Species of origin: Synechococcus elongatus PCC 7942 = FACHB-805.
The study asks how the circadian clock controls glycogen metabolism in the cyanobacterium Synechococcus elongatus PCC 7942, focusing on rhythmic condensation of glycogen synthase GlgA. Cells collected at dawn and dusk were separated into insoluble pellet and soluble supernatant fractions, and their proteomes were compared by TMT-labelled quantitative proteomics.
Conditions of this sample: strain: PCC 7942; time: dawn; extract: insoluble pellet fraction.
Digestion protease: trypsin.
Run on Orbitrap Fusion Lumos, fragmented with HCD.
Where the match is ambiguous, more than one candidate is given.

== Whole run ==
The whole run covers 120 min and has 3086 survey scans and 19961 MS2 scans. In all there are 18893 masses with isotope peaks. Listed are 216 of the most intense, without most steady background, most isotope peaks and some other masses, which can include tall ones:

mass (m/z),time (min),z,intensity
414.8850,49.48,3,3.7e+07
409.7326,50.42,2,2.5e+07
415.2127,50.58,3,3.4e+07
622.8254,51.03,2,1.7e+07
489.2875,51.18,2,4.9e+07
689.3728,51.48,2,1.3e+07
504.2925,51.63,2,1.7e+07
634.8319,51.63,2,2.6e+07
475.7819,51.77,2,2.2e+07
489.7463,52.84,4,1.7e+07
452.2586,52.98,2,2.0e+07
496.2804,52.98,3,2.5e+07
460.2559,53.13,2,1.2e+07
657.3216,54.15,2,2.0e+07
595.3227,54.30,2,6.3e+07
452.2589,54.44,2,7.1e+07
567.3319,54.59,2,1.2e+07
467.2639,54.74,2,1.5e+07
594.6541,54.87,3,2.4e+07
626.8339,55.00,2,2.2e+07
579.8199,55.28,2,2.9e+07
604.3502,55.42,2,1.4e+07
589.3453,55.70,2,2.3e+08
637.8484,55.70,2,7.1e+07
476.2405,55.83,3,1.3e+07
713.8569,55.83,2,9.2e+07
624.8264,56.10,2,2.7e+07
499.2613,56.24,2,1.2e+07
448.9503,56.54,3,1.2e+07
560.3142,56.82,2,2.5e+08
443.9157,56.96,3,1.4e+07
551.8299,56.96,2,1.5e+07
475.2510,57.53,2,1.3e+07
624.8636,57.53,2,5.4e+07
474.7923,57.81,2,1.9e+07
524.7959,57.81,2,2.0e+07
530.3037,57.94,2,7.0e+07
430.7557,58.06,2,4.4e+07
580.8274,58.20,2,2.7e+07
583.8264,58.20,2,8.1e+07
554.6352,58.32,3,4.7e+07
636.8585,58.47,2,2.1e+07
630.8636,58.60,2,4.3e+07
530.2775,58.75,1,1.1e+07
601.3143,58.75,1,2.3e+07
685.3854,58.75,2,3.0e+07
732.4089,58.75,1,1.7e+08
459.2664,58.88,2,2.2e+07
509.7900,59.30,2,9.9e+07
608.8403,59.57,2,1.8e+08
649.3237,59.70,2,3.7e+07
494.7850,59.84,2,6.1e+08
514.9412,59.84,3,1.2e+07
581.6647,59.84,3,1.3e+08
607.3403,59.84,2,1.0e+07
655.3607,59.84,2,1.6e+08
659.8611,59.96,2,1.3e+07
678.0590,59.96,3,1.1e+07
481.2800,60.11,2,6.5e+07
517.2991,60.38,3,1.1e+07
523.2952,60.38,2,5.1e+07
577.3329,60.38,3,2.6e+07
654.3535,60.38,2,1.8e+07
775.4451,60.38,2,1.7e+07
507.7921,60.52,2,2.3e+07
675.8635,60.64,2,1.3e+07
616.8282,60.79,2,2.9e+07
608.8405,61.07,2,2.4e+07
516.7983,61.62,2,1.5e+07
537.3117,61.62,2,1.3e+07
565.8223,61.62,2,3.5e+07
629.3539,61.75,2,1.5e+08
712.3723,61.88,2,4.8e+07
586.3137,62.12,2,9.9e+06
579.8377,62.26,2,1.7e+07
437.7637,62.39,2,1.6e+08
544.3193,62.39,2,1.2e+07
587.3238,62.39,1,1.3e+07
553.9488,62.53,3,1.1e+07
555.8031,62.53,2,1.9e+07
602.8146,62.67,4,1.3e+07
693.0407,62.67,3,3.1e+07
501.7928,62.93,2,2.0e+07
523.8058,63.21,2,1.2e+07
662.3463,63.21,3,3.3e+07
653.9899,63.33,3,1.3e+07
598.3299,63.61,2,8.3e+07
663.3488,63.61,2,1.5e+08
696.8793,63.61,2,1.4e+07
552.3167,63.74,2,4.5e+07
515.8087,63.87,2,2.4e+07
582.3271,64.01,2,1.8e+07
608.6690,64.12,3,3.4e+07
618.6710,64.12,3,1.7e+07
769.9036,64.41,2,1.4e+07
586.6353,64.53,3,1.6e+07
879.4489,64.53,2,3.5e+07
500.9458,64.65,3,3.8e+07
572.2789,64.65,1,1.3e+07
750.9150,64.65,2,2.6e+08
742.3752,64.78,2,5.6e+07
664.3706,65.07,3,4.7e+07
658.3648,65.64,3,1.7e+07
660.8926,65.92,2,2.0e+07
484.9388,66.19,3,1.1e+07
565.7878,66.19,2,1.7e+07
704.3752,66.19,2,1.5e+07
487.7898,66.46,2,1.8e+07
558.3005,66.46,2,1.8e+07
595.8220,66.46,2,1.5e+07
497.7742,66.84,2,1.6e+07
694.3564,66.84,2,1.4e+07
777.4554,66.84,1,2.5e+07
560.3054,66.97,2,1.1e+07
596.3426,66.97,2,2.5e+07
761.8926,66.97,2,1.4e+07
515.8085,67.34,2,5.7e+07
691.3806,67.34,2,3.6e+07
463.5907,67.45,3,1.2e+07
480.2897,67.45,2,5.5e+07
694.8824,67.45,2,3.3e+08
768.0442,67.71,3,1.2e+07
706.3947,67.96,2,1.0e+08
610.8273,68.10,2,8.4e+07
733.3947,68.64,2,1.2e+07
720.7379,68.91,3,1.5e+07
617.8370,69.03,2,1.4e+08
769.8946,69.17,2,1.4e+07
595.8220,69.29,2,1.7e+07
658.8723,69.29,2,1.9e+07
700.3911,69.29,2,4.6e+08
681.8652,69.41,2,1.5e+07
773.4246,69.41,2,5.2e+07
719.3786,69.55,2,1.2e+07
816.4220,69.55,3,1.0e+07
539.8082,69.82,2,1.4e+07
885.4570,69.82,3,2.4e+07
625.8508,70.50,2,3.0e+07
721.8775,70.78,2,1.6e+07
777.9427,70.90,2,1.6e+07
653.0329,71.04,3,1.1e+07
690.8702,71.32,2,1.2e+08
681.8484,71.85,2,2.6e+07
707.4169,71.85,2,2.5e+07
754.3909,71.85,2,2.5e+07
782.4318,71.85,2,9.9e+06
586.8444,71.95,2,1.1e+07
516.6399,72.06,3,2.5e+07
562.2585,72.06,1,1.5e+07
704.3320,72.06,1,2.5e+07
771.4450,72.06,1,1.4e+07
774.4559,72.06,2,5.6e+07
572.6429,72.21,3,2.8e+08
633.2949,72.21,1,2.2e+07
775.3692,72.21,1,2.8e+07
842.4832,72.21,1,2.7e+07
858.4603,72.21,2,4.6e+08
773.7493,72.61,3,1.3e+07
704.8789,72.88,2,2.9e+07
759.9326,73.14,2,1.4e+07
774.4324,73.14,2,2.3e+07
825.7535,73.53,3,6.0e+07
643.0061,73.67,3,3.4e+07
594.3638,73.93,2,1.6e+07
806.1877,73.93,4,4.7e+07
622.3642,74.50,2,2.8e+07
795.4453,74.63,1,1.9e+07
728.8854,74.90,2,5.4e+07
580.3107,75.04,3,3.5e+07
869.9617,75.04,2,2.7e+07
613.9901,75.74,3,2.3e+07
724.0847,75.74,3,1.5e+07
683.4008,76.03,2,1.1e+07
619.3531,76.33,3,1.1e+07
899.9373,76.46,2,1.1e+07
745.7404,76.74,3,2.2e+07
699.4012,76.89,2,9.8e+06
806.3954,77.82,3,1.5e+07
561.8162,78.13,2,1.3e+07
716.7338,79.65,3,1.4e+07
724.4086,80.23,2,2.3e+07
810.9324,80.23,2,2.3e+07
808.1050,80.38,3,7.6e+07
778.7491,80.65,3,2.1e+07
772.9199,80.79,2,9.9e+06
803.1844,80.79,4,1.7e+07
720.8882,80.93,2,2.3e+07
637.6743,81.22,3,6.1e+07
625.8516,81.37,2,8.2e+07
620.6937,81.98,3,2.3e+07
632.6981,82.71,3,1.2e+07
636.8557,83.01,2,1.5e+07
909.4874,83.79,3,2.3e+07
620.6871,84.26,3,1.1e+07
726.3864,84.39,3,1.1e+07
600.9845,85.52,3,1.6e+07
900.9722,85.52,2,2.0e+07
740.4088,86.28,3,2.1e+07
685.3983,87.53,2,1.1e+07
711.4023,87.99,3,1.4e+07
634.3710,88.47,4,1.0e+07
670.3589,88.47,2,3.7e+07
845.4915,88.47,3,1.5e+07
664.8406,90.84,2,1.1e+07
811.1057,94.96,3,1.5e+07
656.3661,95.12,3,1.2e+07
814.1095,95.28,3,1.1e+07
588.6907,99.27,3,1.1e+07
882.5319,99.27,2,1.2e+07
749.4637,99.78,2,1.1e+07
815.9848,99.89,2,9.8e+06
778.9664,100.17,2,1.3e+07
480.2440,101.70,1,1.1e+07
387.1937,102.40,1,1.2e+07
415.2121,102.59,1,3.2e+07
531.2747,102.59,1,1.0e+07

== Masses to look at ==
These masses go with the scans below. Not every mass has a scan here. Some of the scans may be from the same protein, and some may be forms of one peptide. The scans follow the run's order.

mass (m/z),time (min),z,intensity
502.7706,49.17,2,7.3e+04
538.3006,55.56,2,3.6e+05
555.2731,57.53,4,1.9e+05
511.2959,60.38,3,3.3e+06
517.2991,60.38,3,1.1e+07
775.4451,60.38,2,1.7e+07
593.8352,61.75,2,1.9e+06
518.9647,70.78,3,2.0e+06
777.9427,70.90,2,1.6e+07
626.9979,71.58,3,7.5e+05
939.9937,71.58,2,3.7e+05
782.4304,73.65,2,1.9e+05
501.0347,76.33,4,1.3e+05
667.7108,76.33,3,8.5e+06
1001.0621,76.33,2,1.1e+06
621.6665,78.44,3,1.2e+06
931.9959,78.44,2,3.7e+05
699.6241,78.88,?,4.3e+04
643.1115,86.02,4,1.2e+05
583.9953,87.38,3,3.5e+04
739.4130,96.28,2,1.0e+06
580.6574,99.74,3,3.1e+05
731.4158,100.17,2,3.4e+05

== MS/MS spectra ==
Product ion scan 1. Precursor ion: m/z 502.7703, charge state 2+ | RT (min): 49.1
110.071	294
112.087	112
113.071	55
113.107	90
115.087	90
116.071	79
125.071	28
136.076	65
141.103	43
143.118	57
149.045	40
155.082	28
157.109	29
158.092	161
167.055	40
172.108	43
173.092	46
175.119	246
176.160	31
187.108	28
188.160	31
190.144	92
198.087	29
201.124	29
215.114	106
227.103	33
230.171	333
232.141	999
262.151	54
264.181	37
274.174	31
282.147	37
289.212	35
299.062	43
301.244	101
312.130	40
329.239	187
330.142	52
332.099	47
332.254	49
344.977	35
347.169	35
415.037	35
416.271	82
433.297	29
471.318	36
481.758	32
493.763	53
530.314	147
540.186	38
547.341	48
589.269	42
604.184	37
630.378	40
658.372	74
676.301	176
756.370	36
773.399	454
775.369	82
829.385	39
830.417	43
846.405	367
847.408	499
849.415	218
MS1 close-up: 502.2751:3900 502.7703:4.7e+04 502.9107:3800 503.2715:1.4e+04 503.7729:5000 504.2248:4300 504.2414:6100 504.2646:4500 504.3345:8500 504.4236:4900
Proposed peptide: (+229.16)-VSNQDGR
Match confidence: almost certain
Fragment matches: 175.119 -> y(1); 232.141 -> y(2); 347.169 -> y(3); 589.269 -> y(5); 676.301 -> y(6); 329.239 -> b(1); 416.271 -> b(2); 530.314 -> b(3); 658.372 -> b(4); 773.399 -> b(5); 830.417 -> b(6); 157.109 -> y(1)-H2O; 158.092 -> y(1)-NH3; 215.114 -> y(2)-NH3; 330.142 -> y(3)-NH3; 756.370 -> b(5)-NH3; 301.244 -> a(1); 630.378 -> a(4); 493.763 -> prec-H2O^2; 112.087 -> imm. R-NH3; 230.171 -> intact tag

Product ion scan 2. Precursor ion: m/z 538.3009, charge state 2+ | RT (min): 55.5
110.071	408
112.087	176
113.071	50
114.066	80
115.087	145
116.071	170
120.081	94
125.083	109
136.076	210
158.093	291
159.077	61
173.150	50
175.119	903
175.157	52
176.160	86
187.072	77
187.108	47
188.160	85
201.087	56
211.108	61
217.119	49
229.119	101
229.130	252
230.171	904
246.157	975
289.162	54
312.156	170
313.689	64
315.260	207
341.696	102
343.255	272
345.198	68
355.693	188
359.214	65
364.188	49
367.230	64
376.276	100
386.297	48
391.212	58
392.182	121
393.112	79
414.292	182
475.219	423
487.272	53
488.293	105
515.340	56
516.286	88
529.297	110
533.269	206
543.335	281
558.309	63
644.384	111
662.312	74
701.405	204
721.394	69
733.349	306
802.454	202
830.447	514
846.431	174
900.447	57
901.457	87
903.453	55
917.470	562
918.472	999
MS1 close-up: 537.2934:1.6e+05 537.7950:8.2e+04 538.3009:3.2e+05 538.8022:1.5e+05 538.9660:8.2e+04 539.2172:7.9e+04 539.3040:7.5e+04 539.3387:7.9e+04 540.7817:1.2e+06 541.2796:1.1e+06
Proposed peptide: (+229.16)-LAETGEAR
Match confidence: almost certain
Fragment matches: 175.119 -> y(1); 246.157 -> y(2); 533.269 -> y(5); 662.312 -> y(6); 733.349 -> y(7); 343.255 -> b(1); 414.292 -> b(2); 543.335 -> b(3); 644.384 -> b(4); 701.405 -> b(5); 830.447 -> b(6); 158.093 -> y(1)-NH3; 229.130 -> y(2)-NH3; 315.260 -> a(1); 386.297 -> a(2); 515.340 -> a(3); 802.454 -> a(6); 529.297 -> prec-H2O^2; 159.077 -> internal TG; 187.072 -> internal GE; 201.087 -> internal AE; 112.087 -> imm. R-NH3; 230.171 -> intact tag

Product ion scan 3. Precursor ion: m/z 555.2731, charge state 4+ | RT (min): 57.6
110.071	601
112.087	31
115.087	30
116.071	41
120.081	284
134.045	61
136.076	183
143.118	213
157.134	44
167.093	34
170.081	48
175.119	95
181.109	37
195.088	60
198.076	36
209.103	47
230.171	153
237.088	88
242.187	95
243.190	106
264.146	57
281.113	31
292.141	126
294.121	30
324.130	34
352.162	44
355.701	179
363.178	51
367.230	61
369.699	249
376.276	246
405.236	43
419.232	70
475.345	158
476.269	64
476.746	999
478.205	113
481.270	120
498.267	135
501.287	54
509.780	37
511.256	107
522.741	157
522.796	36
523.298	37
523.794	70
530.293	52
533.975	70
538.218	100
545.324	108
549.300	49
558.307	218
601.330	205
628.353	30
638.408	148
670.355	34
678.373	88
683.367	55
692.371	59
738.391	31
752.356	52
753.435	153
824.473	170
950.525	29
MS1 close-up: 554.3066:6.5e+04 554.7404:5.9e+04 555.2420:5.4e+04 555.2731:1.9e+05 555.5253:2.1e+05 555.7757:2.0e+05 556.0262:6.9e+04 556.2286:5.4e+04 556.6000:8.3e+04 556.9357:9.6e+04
Proposed peptide: none found

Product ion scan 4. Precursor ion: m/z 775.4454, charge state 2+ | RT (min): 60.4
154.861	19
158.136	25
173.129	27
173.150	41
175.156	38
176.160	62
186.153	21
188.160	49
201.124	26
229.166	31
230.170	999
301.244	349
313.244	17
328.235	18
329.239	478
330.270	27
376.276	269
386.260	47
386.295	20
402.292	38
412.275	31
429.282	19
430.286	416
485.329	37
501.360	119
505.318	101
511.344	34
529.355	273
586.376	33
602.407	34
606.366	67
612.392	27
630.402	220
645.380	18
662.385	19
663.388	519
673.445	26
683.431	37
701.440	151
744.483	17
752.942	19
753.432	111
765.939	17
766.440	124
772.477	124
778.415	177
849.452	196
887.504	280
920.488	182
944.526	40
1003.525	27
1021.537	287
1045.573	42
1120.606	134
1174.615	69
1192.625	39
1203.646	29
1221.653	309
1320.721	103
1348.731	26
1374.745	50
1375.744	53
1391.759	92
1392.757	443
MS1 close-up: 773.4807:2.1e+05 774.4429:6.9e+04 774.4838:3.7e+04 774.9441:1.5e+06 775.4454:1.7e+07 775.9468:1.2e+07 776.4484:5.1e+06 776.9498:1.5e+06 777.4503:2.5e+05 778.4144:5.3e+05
Proposed peptide: (+229.16)-VTVTAADGTEK(+229.16)
Match confidence: almost certain
Fragment matches: 376.276 -> y(1); 505.318 -> y(2); 606.366 -> y(3); 663.388 -> y(4); 778.415 -> y(5); 849.452 -> y(6); 920.488 -> y(7); 1021.537 -> y(8); 1120.606 -> y(9); 1221.653 -> y(10); 329.239 -> b(1); 430.286 -> b(2); 529.355 -> b(3); 630.402 -> b(4); 701.440 -> b(5); 772.477 -> b(6); 887.504 -> b(7); 944.526 -> b(8); 1045.573 -> b(9); 1174.615 -> b(10); 645.380 -> y(4)-H2O; 1003.525 -> y(8)-H2O; 1203.646 -> y(10)-H2O; 412.275 -> b(2)-H2O; 511.344 -> b(3)-H2O; 612.392 -> b(4)-H2O; 683.431 -> b(5)-H2O; 301.244 -> a(1); 402.292 -> a(2); 501.360 -> a(3); 602.407 -> a(4); 673.445 -> a(5); 744.483 -> a(6); 766.440 -> prec-H2O^2; 173.129 -> internal TV-CO; 201.124 -> internal TV; 230.170 -> intact tag

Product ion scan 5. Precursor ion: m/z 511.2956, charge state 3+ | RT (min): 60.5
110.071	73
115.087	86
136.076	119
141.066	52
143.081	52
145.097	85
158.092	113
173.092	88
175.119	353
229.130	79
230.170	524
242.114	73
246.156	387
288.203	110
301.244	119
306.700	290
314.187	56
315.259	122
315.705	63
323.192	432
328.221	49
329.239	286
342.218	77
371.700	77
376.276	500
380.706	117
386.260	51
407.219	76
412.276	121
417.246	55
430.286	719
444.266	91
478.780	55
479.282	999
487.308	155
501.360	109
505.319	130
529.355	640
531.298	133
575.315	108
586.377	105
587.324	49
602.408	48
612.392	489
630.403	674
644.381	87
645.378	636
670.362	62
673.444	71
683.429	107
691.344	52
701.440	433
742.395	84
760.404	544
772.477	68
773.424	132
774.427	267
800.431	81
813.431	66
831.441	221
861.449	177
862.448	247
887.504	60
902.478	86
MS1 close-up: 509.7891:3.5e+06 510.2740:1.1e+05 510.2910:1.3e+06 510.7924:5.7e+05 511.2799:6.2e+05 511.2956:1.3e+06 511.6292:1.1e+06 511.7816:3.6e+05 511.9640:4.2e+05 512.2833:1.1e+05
Relative to scan 4, this peptide measures about 18.01 Da lighter. The peaks in common include that scan's b(2), b(3), b(4), b(5), b(6), b(7), y(1) and y(2). Shifted by that mass: scan 4's y(4) to 645.378, y(5) to 760.404, y(6) to 831.441, y(7) to 902.478.
Proposed peptide: (+229.16)-VTVTAADGT(-18.01)EK(+229.16)
Match confidence: more likely than not
Other possibilities: (+229.16)-VTVTAADGTE(-18.01)K(+229.16), less likely
The peaks do not settle the modification site.
Fragment matches (top candidate): 376.276 -> y(1); 505.319 -> y(2); 645.378 -> y(4); 323.192 -> y(4)^2; 760.404 -> y(5); 380.706 -> y(5)^2; 831.441 -> y(6); 902.478 -> y(7); 329.239 -> b(1); 430.286 -> b(2); 529.355 -> b(3); 630.403 -> b(4); 701.440 -> b(5); 772.477 -> b(6); 887.504 -> b(7); 487.308 -> y(2)-H2O; 314.187 -> y(4)-H2O^2; 742.395 -> y(5)-H2O; 371.700 -> y(5)-H2O^2; 813.431 -> y(6)-H2O; 407.219 -> y(6)-H2O^2; 412.276 -> b(2)-H2O; 612.392 -> b(4)-H2O; 683.429 -> b(5)-H2O; 301.244 -> a(1); 501.360 -> a(3); 602.408 -> a(4); 673.444 -> a(5); 115.087 -> internal AA-CO; 141.066 -> internal GT(-18.01); 143.081 -> internal AA; 145.097 -> internal TA-CO; 173.092 -> internal TA; 230.170 -> intact tag

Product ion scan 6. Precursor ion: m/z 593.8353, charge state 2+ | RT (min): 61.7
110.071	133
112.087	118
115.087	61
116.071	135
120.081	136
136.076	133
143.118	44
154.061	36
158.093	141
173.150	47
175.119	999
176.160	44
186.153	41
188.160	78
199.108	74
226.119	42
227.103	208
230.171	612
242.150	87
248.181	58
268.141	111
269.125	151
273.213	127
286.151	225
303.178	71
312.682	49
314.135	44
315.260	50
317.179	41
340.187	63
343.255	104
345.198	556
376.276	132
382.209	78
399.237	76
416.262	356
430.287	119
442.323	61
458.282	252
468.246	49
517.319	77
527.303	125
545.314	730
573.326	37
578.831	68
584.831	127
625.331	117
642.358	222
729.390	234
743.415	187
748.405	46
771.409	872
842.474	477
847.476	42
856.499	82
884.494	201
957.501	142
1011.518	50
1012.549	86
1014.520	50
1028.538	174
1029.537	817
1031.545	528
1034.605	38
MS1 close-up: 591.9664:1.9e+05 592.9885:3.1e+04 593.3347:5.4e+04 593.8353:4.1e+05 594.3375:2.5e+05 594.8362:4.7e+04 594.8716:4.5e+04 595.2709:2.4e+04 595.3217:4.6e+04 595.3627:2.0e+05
Proposed peptide: (+229.16)-DLSPELQR
Match confidence: almost certain
Fragment matches: 175.119 -> y(1); 303.178 -> y(2); 416.262 -> y(3); 729.390 -> y(6); 842.474 -> y(7); 345.198 -> b(1); 458.282 -> b(2); 545.314 -> b(3); 771.409 -> b(5); 884.494 -> b(6); 1012.549 -> b(7); 158.093 -> y(1)-NH3; 286.151 -> y(2)-NH3; 399.237 -> y(3)-NH3; 625.331 -> y(5)-NH3; 527.303 -> b(3)-H2O; 430.287 -> a(2); 517.319 -> a(3); 743.415 -> a(5); 856.499 -> a(6); 584.831 -> prec-H2O^2; 199.108 -> internal PE-CO; 227.103 -> internal PE; 242.150 -> internal LQ; 314.135 -> internal SPE; 340.187 -> internal PEL; 468.246 -> internal PELQ; 112.087 -> imm. R-NH3; 230.171 -> intact tag

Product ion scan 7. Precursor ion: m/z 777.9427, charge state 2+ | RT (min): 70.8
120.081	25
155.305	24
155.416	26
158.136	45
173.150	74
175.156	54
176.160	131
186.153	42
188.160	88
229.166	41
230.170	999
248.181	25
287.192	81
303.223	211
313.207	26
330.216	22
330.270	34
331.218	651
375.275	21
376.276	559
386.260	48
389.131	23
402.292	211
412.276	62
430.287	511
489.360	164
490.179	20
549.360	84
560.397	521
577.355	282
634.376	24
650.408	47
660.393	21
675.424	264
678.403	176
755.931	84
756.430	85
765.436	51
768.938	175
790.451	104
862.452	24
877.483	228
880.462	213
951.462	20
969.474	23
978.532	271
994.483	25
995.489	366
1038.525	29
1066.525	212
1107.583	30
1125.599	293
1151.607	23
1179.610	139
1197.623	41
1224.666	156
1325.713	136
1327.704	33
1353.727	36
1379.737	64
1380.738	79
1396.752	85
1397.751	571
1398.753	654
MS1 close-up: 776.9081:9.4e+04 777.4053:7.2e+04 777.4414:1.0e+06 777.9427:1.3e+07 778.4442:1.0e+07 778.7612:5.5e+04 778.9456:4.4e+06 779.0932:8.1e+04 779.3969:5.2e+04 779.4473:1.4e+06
Proposed peptide: (+229.16)-TVFTSDDALK(+229.16)
Match confidence: almost certain
Fragment matches: 376.276 -> y(1); 489.360 -> y(2); 560.397 -> y(3); 675.424 -> y(4); 790.451 -> y(5); 877.483 -> y(6); 978.532 -> y(7); 1125.599 -> y(8); 1224.666 -> y(9); 331.218 -> b(1); 430.287 -> b(2); 577.355 -> b(3); 678.403 -> b(4); 765.436 -> b(5); 880.462 -> b(6); 995.489 -> b(7); 1066.525 -> b(8); 1179.610 -> b(9); 1107.583 -> y(8)-H2O; 412.276 -> b(2)-H2O; 660.393 -> b(4)-H2O; 862.452 -> b(6)-H2O; 303.223 -> a(1); 402.292 -> a(2); 549.360 -> a(3); 650.408 -> a(4); 1038.525 -> a(8); 1151.607 -> a(9); 768.938 -> prec-H2O^2; 389.131 -> internal SDDA; 120.081 -> imm. F; 230.170 -> intact tag

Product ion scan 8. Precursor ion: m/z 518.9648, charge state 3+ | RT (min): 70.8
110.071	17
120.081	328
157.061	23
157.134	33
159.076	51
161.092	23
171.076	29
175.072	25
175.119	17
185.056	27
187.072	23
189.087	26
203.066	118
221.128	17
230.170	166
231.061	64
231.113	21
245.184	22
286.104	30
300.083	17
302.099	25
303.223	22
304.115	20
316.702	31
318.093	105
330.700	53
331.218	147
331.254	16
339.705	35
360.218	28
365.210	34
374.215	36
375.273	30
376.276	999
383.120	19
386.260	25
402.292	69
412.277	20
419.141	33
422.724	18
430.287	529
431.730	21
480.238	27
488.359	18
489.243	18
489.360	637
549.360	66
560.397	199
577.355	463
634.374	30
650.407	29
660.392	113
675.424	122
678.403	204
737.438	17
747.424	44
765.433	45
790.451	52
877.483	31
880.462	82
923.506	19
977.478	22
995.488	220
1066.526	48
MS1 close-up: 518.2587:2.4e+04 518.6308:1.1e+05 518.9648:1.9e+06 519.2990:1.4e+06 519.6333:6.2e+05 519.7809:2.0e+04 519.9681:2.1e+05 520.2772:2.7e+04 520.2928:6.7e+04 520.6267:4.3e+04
The same neutral mass as scan 7, at another charge and at about the same time. The peaks in common include that scan's b(7), b(8), y(1), y(2), y(3), y(4), y(5) and y(6).
Proposed peptide: (+229.16)-TVFTSDDALK(+229.16)
Match confidence: almost certain
Fragment matches: 376.276 -> y(1); 489.360 -> y(2); 245.184 -> y(2)^2; 560.397 -> y(3); 675.424 -> y(4); 790.451 -> y(5); 877.483 -> y(6); 331.218 -> b(1); 430.287 -> b(2); 577.355 -> b(3); 678.403 -> b(4); 765.433 -> b(5); 880.462 -> b(6); 995.488 -> b(7); 1066.526 -> b(8); 412.277 -> b(2)-H2O; 660.392 -> b(4)-H2O; 747.424 -> b(5)-H2O; 977.478 -> b(7)-H2O; 303.223 -> a(1); 402.292 -> a(2); 549.360 -> a(3); 650.407 -> a(4); 737.438 -> a(5); 159.076 -> internal DA-CO; 161.092 -> internal TS-CO; 171.076 -> internal TS-H2O; 175.072 -> internal SD-CO; 185.056 -> internal SD-H2O; 187.072 -> internal DA; 189.087 -> internal TS; 203.066 -> internal SD; 231.061 -> internal DD; 286.104 -> internal TSD-H2O; 300.083 -> internal SDD-H2O; 302.099 -> internal DDA; 304.115 -> internal TSD; 318.093 -> internal SDD; 419.141 -> internal TSDD; 120.081 -> imm. F; 230.170 -> intact tag

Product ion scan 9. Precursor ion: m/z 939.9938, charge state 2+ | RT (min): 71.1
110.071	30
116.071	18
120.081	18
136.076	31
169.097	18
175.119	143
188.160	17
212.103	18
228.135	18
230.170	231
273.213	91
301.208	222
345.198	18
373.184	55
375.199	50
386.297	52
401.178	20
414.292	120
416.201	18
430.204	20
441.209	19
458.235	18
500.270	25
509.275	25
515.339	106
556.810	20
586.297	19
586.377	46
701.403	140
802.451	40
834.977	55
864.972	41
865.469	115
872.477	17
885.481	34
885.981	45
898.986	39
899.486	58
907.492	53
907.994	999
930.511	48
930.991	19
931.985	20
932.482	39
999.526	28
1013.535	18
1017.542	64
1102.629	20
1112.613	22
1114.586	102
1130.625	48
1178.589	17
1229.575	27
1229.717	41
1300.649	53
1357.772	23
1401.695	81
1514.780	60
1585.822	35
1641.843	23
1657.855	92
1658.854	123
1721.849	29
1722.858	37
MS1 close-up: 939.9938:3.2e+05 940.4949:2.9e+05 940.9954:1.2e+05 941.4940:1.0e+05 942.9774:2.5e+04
Proposed peptide: (+229.16)-ALTADTQSIVQM(+15.99)AER
Match confidence: almost certain
Fragment matches: 175.119 -> y(1); 375.199 -> y(3); 1178.589 -> y(10); 301.208 -> b(1); 414.292 -> b(2); 515.339 -> b(3); 586.377 -> b(4); 701.403 -> b(5); 802.451 -> b(6); 930.511 -> b(7); 1017.542 -> b(8); 1130.625 -> b(9); 458.235 -> y(4)-CH4SO; 586.297 -> y(5)-CH4SO; 885.481 -> y(8)-CH4SO; 1013.535 -> y(9)-CH4SO; 1114.586 -> y(10)-CH4SO; 1300.649 -> y(12)-CH4SO; 1401.695 -> y(13)-CH4SO; 1514.780 -> y(14)-CH4SO; 999.526 -> b(8)-H2O; 1112.613 -> b(9)-H2O; 273.213 -> a(1); 386.297 -> a(2); 1102.629 -> a(9); 907.994 -> prec-CH4SO^2; 930.991 -> prec-H2O^2; 230.170 -> intact tag

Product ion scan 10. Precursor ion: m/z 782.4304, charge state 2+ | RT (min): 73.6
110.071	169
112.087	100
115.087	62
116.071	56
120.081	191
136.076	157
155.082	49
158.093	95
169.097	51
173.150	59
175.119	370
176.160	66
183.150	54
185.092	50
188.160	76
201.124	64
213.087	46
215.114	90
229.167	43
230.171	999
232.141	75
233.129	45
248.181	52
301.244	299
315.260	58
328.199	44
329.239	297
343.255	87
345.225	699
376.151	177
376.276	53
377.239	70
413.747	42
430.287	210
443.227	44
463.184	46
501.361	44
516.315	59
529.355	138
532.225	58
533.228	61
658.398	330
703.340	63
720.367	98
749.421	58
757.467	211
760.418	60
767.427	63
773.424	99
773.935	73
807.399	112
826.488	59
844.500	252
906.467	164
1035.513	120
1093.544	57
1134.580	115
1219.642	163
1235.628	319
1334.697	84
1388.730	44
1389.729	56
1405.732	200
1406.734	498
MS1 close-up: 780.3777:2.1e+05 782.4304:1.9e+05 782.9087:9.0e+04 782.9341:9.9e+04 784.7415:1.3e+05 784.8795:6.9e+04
Proposed peptide: (+229.16)-VTVEVSPYDLGR
Match confidence: almost certain
Fragment matches: 175.119 -> y(1); 232.141 -> y(2); 345.225 -> y(3); 720.367 -> y(6); 807.399 -> y(7); 906.467 -> y(8); 1035.513 -> y(9); 1134.580 -> y(10); 1235.628 -> y(11); 329.239 -> b(1); 430.287 -> b(2); 529.355 -> b(3); 658.398 -> b(4); 757.467 -> b(5); 844.500 -> b(6); 1219.642 -> b(9); 158.093 -> y(1)-NH3; 215.114 -> y(2)-NH3; 328.199 -> y(3)-NH3; 443.227 -> y(4)-NH3; 703.340 -> y(6)-NH3; 826.488 -> b(6)-H2O; 301.244 -> a(1); 501.361 -> a(3); 773.424 -> prec-H2O^2; 185.092 -> internal SP; 201.124 -> internal TV; 376.151 -> internal PYD; 463.184 -> internal SPYD; 112.087 -> imm. R-NH3; 136.076 -> imm. Y; 230.171 -> intact tag; 773.935 -> prec-H2O^2 13C

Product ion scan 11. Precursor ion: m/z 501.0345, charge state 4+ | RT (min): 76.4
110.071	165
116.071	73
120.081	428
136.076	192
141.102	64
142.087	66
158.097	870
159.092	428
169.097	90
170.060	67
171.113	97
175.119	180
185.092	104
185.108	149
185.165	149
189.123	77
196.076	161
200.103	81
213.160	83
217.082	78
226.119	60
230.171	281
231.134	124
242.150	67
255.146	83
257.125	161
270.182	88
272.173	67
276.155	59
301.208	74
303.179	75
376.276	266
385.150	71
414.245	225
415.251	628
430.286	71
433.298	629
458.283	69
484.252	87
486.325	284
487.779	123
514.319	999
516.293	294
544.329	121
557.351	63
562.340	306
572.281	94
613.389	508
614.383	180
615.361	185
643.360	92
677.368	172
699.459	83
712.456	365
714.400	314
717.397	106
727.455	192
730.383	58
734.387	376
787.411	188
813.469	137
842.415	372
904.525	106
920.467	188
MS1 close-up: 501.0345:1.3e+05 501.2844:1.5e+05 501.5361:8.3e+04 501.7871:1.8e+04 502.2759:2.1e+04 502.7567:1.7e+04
Proposed peptide: (+229.16)-ANVVVIGAQWGDEGK(+229.16)
Match confidence: almost certain
Fragment matches: 376.276 -> y(1); 433.298 -> y(2); 562.340 -> y(3); 677.368 -> y(4); 734.387 -> y(5); 920.467 -> y(6); 301.208 -> b(1); 415.251 -> b(2); 514.319 -> b(3); 613.389 -> b(4); 712.456 -> b(5); 544.329 -> y(3)-H2O; 486.325 -> a(3); 171.113 -> internal IG; 185.165 -> internal VI-CO; 200.103 -> internal AQ; 213.160 -> internal VI; 242.150 -> internal IGA; 257.125 -> internal GAQ; 270.182 -> internal VIG; 159.092 -> imm. W; 230.171 -> intact tag; 614.383 -> b(4) 13C

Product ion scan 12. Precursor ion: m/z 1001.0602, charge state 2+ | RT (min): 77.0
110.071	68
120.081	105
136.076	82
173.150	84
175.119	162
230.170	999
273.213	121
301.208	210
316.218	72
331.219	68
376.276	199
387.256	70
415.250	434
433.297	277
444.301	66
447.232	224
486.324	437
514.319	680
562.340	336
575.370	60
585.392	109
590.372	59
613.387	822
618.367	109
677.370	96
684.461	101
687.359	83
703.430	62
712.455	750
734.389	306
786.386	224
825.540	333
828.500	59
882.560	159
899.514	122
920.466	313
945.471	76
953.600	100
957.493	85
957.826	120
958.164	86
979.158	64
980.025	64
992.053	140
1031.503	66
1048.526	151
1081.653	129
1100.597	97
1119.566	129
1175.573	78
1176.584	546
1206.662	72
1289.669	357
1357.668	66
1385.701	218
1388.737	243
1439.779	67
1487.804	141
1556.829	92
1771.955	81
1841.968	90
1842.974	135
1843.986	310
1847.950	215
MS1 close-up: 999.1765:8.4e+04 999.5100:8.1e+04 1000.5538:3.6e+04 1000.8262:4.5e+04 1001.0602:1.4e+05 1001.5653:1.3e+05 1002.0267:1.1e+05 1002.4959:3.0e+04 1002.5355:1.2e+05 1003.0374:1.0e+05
The same neutral mass as scan 11, at another charge. Shared peaks include scan 11's b(4), b(5), y(1), y(2), y(3), y(4), y(5) and y(6).
Proposed peptide: (+229.16)-ANVVVIGAQWGDEGK(+229.16)
Match confidence: almost certain
Fragment matches: 376.276 -> y(1); 433.297 -> y(2); 562.340 -> y(3); 677.370 -> y(4); 734.389 -> y(5); 920.466 -> y(6); 1048.526 -> y(7); 1119.566 -> y(8); 1176.584 -> y(9); 1289.669 -> y(10); 1388.737 -> y(11); 1487.804 -> y(12); 301.208 -> b(1); 415.250 -> b(2); 514.319 -> b(3); 613.387 -> b(4); 712.455 -> b(5); 825.540 -> b(6); 882.560 -> b(7); 953.600 -> b(8); 1081.653 -> b(9); 1439.779 -> b(12); 1031.503 -> y(7)-NH3; 273.213 -> a(1); 387.256 -> a(2); 486.324 -> a(3); 585.392 -> a(4); 684.461 -> a(5); 992.053 -> prec-H2O^2; 230.170 -> intact tag

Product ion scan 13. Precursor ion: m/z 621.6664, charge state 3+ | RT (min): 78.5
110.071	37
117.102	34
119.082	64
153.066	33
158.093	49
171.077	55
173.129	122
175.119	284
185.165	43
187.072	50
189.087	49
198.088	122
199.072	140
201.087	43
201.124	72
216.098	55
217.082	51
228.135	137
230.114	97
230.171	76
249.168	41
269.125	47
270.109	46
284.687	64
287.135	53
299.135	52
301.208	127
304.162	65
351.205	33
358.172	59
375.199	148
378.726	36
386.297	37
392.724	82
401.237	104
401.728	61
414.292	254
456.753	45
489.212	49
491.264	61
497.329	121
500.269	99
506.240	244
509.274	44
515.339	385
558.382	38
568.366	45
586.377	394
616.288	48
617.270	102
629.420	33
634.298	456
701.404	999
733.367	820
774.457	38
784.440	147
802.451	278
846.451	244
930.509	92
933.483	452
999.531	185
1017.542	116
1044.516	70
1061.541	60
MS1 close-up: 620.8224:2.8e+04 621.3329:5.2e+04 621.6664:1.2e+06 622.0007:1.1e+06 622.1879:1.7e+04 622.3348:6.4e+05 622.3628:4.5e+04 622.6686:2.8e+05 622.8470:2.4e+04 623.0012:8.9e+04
Relative to scan 9, the neutral mass is about 16.00 Da lighter. Shared peaks include scan 9's b(3), b(4), b(5), b(6), b(7), b(8), y(1) and y(3).
Proposed peptide: (+229.16)-ALTADTQSIVQMAER
Match confidence: almost certain
Fragment matches: 175.119 -> y(1); 304.162 -> y(2); 375.199 -> y(3); 506.240 -> y(4); 634.298 -> y(5); 733.367 -> y(6); 846.451 -> y(7); 933.483 -> y(8); 1061.541 -> y(9); 301.208 -> b(1); 414.292 -> b(2); 515.339 -> b(3); 586.377 -> b(4); 701.404 -> b(5); 802.451 -> b(6); 930.509 -> b(7); 1017.542 -> b(8); 158.093 -> y(1)-NH3; 287.135 -> y(2)-NH3; 358.172 -> y(3)-NH3; 489.212 -> y(4)-NH3; 616.288 -> y(5)-H2O; 617.270 -> y(5)-NH3; 1044.516 -> y(9)-NH3; 497.329 -> b(3)-H2O; 568.366 -> b(4)-H2O; 784.440 -> b(6)-H2O; 999.531 -> b(8)-H2O; 386.297 -> a(2); 558.382 -> a(4); 774.457 -> a(6); 173.129 -> internal SI-CO; 187.072 -> internal AD; 189.087 -> internal DT-CO; 198.088 -> internal QS-H2O; 199.072 -> internal DT-H2O; 201.087 -> internal AE; 201.124 -> internal SI; 216.098 -> internal QS; 217.082 -> internal DT; 228.135 -> internal VQ; 230.114 -> internal TQ; 230.171 -> intact tag

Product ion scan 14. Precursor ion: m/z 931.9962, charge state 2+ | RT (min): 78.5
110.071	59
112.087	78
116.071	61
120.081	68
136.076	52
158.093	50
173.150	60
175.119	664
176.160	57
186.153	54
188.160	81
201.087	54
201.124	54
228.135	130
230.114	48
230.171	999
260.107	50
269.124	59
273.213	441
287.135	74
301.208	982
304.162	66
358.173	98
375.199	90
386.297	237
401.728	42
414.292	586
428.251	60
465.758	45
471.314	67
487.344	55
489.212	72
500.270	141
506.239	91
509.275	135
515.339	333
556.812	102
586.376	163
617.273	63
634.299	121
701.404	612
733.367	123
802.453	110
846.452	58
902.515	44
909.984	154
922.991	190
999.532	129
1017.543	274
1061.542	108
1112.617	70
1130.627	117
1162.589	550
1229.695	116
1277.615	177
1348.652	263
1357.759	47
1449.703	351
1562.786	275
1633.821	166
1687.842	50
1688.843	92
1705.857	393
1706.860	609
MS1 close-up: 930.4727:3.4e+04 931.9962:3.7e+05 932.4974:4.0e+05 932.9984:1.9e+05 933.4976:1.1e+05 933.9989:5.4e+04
The same neutral mass as scan 13, at another charge and at about the same time. Recurring here: that scan's y(1), y(2), y(3), y(4), y(5), y(6), y(7) and y(9).
Proposed peptide: (+229.16)-ALTADTQSIVQMAER
Match confidence: almost certain
Fragment matches: 175.119 -> y(1); 304.162 -> y(2); 375.199 -> y(3); 506.239 -> y(4); 634.299 -> y(5); 733.367 -> y(6); 846.452 -> y(7); 1061.542 -> y(9); 1162.589 -> y(10); 1277.615 -> y(11); 1348.652 -> y(12); 1449.703 -> y(13); 1562.786 -> y(14); 301.208 -> b(1); 414.292 -> b(2); 515.339 -> b(3); 586.376 -> b(4); 701.404 -> b(5); 802.453 -> b(6); 1017.543 -> b(8); 1130.627 -> b(9); 1229.695 -> b(10); 1357.759 -> b(11); 158.093 -> y(1)-NH3; 287.135 -> y(2)-NH3; 358.173 -> y(3)-NH3; 489.212 -> y(4)-NH3; 617.273 -> y(5)-NH3; 999.532 -> b(8)-H2O; 1112.617 -> b(9)-H2O; 273.213 -> a(1); 386.297 -> a(2); 487.344 -> a(3); 922.991 -> prec-H2O^2; 201.087 -> internal AE; 201.124 -> internal SI; 228.135 -> internal VQ; 230.114 -> internal TQ; 260.107 -> internal QM; 428.251 -> internal QSIV; 112.087 -> imm. R-NH3; 230.171 -> intact tag

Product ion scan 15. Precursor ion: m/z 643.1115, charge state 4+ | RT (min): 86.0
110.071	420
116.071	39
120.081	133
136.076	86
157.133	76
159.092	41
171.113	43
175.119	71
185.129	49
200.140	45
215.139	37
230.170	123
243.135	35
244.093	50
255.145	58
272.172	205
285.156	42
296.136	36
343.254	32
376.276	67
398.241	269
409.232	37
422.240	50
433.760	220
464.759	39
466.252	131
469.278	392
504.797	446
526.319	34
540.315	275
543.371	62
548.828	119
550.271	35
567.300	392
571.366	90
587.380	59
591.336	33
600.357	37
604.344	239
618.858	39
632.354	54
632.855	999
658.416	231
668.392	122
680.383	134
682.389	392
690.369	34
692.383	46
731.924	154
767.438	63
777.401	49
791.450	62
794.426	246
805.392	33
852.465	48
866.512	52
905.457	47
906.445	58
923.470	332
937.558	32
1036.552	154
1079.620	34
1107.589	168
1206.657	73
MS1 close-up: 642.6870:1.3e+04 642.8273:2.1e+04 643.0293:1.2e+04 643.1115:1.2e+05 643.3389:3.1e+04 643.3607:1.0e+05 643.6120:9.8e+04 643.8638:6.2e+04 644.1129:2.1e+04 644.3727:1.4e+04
Proposed peptide: (+229.16)-LMLAHAAAAQGVVAIENITGHPR
Match confidence: almost certain
Fragment matches: 175.119 -> y(1); 272.172 -> y(2); 409.232 -> y(3); 466.252 -> y(4); 567.300 -> y(5); 680.383 -> y(6); 794.426 -> y(7); 923.470 -> y(8); 1036.552 -> y(9); 1107.589 -> y(10); 1206.657 -> y(11); 852.465 -> y(17)^2; 343.254 -> b(1); 587.380 -> b(3); 658.416 -> b(4); 398.241 -> b(5)^2; 866.512 -> b(6); 433.760 -> b(6)^2; 937.558 -> b(7); 469.278 -> b(7)^2; 504.797 -> b(8)^2; 1079.620 -> b(9); 540.315 -> b(9)^2; 604.344 -> b(10)^2; 632.855 -> b(11)^2; 682.389 -> b(12)^2; 731.924 -> b(13)^2; 767.438 -> b(14)^2; 255.145 -> y(2)-NH3; 550.271 -> y(5)-NH3; 777.401 -> y(7)-NH3; 905.457 -> y(8)-H2O; 906.445 -> y(8)-NH3; 157.133 -> internal LA-CO; 171.113 -> internal VA; 185.129 -> internal LA; 215.139 -> internal IT; 243.135 -> internal IE; 244.093 -> internal EN; 285.156 -> internal QGV; 296.136 -> internal TGH; 110.071 -> imm. H; 230.170 -> intact tag

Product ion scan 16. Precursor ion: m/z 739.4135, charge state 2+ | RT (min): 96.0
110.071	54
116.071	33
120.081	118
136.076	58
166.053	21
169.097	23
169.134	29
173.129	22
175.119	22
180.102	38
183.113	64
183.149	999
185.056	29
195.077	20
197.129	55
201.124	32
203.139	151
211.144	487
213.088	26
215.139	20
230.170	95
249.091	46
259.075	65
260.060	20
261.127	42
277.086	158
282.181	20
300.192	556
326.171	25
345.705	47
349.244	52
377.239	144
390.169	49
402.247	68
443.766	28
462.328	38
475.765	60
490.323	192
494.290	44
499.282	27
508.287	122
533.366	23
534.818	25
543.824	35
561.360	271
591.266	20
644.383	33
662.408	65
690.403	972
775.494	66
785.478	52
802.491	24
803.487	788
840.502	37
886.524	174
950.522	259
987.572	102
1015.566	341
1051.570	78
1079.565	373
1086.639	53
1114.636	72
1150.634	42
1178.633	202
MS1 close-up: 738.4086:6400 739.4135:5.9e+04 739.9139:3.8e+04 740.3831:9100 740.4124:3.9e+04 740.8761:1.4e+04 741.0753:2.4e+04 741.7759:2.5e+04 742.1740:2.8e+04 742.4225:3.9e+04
Proposed peptide: (+229.16)-FLAELM(+15.99)EVPIA
Match confidence: almost certain
Fragment matches: 203.139 -> y(2); 300.192 -> y(3); 377.239 -> b(1); 490.323 -> b(2); 561.360 -> b(3); 690.403 -> b(4); 803.487 -> b(5); 950.522 -> b(6); 1079.565 -> b(7); 1178.633 -> b(8); 282.181 -> y(3)-H2O; 785.478 -> b(5)-H2O; 886.524 -> b(6)-CH4SO; 1015.566 -> b(7)-CH4SO; 1114.636 -> b(8)-CH4SO; 349.244 -> a(1); 462.328 -> a(2); 533.366 -> a(3); 662.408 -> a(4); 775.494 -> a(5); 1051.570 -> a(7); 1150.634 -> a(8); 169.134 -> internal VP-CO; 183.149 -> internal PI-CO; 197.129 -> internal VP; 211.144 -> internal PI; 249.091 -> internal M(+15.99)E-CO; 259.075 -> internal M(+15.99)E-H2O; 261.127 -> internal LM(+15.99); 277.086 -> internal M(+15.99)E; 326.171 -> internal EVP; 390.169 -> internal ELM(+15.99); 120.081 -> imm. F; 230.170 -> intact tag

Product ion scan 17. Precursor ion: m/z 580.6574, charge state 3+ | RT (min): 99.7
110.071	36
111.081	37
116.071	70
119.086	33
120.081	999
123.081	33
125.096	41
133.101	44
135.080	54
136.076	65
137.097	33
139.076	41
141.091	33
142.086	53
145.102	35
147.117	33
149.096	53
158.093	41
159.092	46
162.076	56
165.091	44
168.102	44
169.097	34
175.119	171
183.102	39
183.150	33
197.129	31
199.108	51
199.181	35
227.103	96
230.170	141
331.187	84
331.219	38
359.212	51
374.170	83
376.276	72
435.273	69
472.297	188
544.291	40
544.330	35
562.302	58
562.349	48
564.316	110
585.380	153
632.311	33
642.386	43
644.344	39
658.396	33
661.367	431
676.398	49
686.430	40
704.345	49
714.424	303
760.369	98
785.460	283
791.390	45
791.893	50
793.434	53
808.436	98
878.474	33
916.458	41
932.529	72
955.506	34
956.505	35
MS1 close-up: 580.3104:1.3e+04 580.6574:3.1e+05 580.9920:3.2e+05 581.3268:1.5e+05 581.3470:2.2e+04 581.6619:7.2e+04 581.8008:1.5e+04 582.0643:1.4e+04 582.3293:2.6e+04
Proposed peptide: (+229.16)-ELIEAFFPEFIR
Match confidence: almost certain
Fragment matches: 175.119 -> y(1); 435.273 -> y(3); 564.316 -> y(4); 661.367 -> y(5); 331.187 -> y(5)^2; 808.436 -> y(6); 955.506 -> y(7); 359.212 -> b(1); 472.297 -> b(2); 585.380 -> b(3); 714.424 -> b(4); 785.460 -> b(5); 932.529 -> b(6); 158.093 -> y(1)-NH3; 644.344 -> y(5)-NH3; 331.219 -> a(1); 686.430 -> a(4); 199.108 -> internal PE-CO; 227.103 -> internal PE; 374.170 -> internal FPE; 120.081 -> imm. F; 230.170 -> intact tag; 956.505 -> y(7) 13C

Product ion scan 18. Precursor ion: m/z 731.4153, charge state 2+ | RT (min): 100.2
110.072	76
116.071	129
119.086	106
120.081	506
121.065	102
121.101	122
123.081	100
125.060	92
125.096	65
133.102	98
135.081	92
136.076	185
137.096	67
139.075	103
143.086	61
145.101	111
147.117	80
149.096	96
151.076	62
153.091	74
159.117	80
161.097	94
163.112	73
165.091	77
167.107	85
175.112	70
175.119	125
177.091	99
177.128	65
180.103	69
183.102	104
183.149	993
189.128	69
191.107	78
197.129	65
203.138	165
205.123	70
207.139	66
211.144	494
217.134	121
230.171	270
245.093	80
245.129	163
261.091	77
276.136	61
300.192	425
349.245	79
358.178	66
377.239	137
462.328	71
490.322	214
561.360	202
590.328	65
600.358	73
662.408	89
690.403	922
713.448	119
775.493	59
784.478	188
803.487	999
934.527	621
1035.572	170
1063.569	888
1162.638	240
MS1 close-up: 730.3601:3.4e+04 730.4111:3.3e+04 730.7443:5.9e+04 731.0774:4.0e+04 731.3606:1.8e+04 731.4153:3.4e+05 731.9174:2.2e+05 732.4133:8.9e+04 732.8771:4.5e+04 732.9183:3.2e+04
Relative to scan 16, this peptide measures about 16.00 Da lighter. Recurring here: scan 16's b(1), b(2), b(3), b(4), b(5), y(2) and y(3). Shifted by that mass: that scan's b(6) to 934.527, b(7) to 1063.569, b(8) to 1162.638.
Proposed peptide: (+229.16)-FLAELMEVPIA
Match confidence: almost certain
Fragment matches: 203.138 -> y(2); 300.192 -> y(3); 377.239 -> b(1); 490.322 -> b(2); 561.360 -> b(3); 690.403 -> b(4); 803.487 -> b(5); 934.527 -> b(6); 1063.569 -> b(7); 1162.638 -> b(8); 349.245 -> a(1); 462.328 -> a(2); 662.408 -> a(4); 775.493 -> a(5); 1035.572 -> a(7); 183.149 -> internal PI-CO; 197.129 -> internal VP; 211.144 -> internal PI; 217.134 -> internal LM-CO; 245.129 -> internal LM; 261.091 -> internal ME; 120.081 -> imm. F; 230.171 -> intact tag

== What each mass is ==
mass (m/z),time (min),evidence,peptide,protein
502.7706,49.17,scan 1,(+229.16)-VSNQDGR,DUF1400 domain-containing protein (Q31JY0)
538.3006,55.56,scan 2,(+229.16)-LAETGEAR,DUF1400 domain-containing protein (Q31JY0)
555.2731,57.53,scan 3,unlabelled,-
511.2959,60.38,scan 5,(+229.16)-VTVTAADGT(-18.01)EK(+229.16) (site uncertain),Dihydrolipoyl dehydrogenase (Q31NZ1)
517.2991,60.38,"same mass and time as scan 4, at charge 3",(+229.16)-VTVTAADGTEK(+229.16),Dihydrolipoyl dehydrogenase (Q31NZ1)
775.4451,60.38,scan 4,(+229.16)-VTVTAADGTEK(+229.16),Dihydrolipoyl dehydrogenase (Q31NZ1)
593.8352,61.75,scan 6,(+229.16)-DLSPELQR,FIST C-domain domain-containing protein (Q31RC7)
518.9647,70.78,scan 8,(+229.16)-TVFTSDDALK(+229.16),Dihydrolipoyl dehydrogenase (Q31NZ1)
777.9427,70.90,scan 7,(+229.16)-TVFTSDDALK(+229.16),Dihydrolipoyl dehydrogenase (Q31NZ1)
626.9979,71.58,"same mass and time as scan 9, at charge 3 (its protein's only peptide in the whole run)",(+229.16)-ALTADTQSIVQM(+15.99)AER,Uncharacterized protein (Q31KE2) (rests on one peptide)
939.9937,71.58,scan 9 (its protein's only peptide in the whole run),(+229.16)-ALTADTQSIVQM(+15.99)AER,Uncharacterized protein (Q31KE2) (rests on one peptide)
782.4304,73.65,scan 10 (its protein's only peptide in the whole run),(+229.16)-VTVEVSPYDLGR,Translation initiation factor IF-1 (Q935Y0) (rests on one peptide)
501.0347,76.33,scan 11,(+229.16)-ANVVVIGAQWGDEGK(+229.16),purA
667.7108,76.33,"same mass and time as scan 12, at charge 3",(+229.16)-ANVVVIGAQWGDEGK(+229.16),purA
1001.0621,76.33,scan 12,(+229.16)-ANVVVIGAQWGDEGK(+229.16),purA
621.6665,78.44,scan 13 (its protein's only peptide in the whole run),(+229.16)-ALTADTQSIVQMAER,Uncharacterized protein (Q31KE2) (rests on one peptide)
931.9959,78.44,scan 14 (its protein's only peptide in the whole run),(+229.16)-ALTADTQSIVQMAER,Uncharacterized protein (Q31KE2) (rests on one peptide)
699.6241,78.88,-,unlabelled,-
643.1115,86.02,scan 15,(+229.16)-LMLAHAAAAQGVVAIENITGHPR,Dihydrolipoyl dehydrogenase (Q31NZ1)
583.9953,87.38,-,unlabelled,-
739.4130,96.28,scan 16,(+229.16)-FLAELM(+15.99)EVPIA,purA
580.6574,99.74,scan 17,(+229.16)-ELIEAFFPEFIR,DUF4351 domain-containing protein (Q31PC8)
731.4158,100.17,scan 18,(+229.16)-FLAELMEVPIA,purA

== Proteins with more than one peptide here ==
- Scans 1 and 2: 2 peptides of DUF1400 domain-containing protein (Synpcc7942_2609, Q31JY0). These scans cover residues 47-54 and 110-116 of its 176 residues.
- Scans 4, 5, 7, 8 and 15: 3 peptides of Dihydrolipoyl dehydrogenase (Synpcc7942_1198, Q31NZ1). These scans cover residues 127-137, 164-173 and 329-351 of its 479 residues.
- Scans 11, 12, 16 and 18: 2 peptides of Adenylosuccinate synthetase (purA, Q31KI0). These scans cover residues 2-16 and 399-409 of its 444 residues.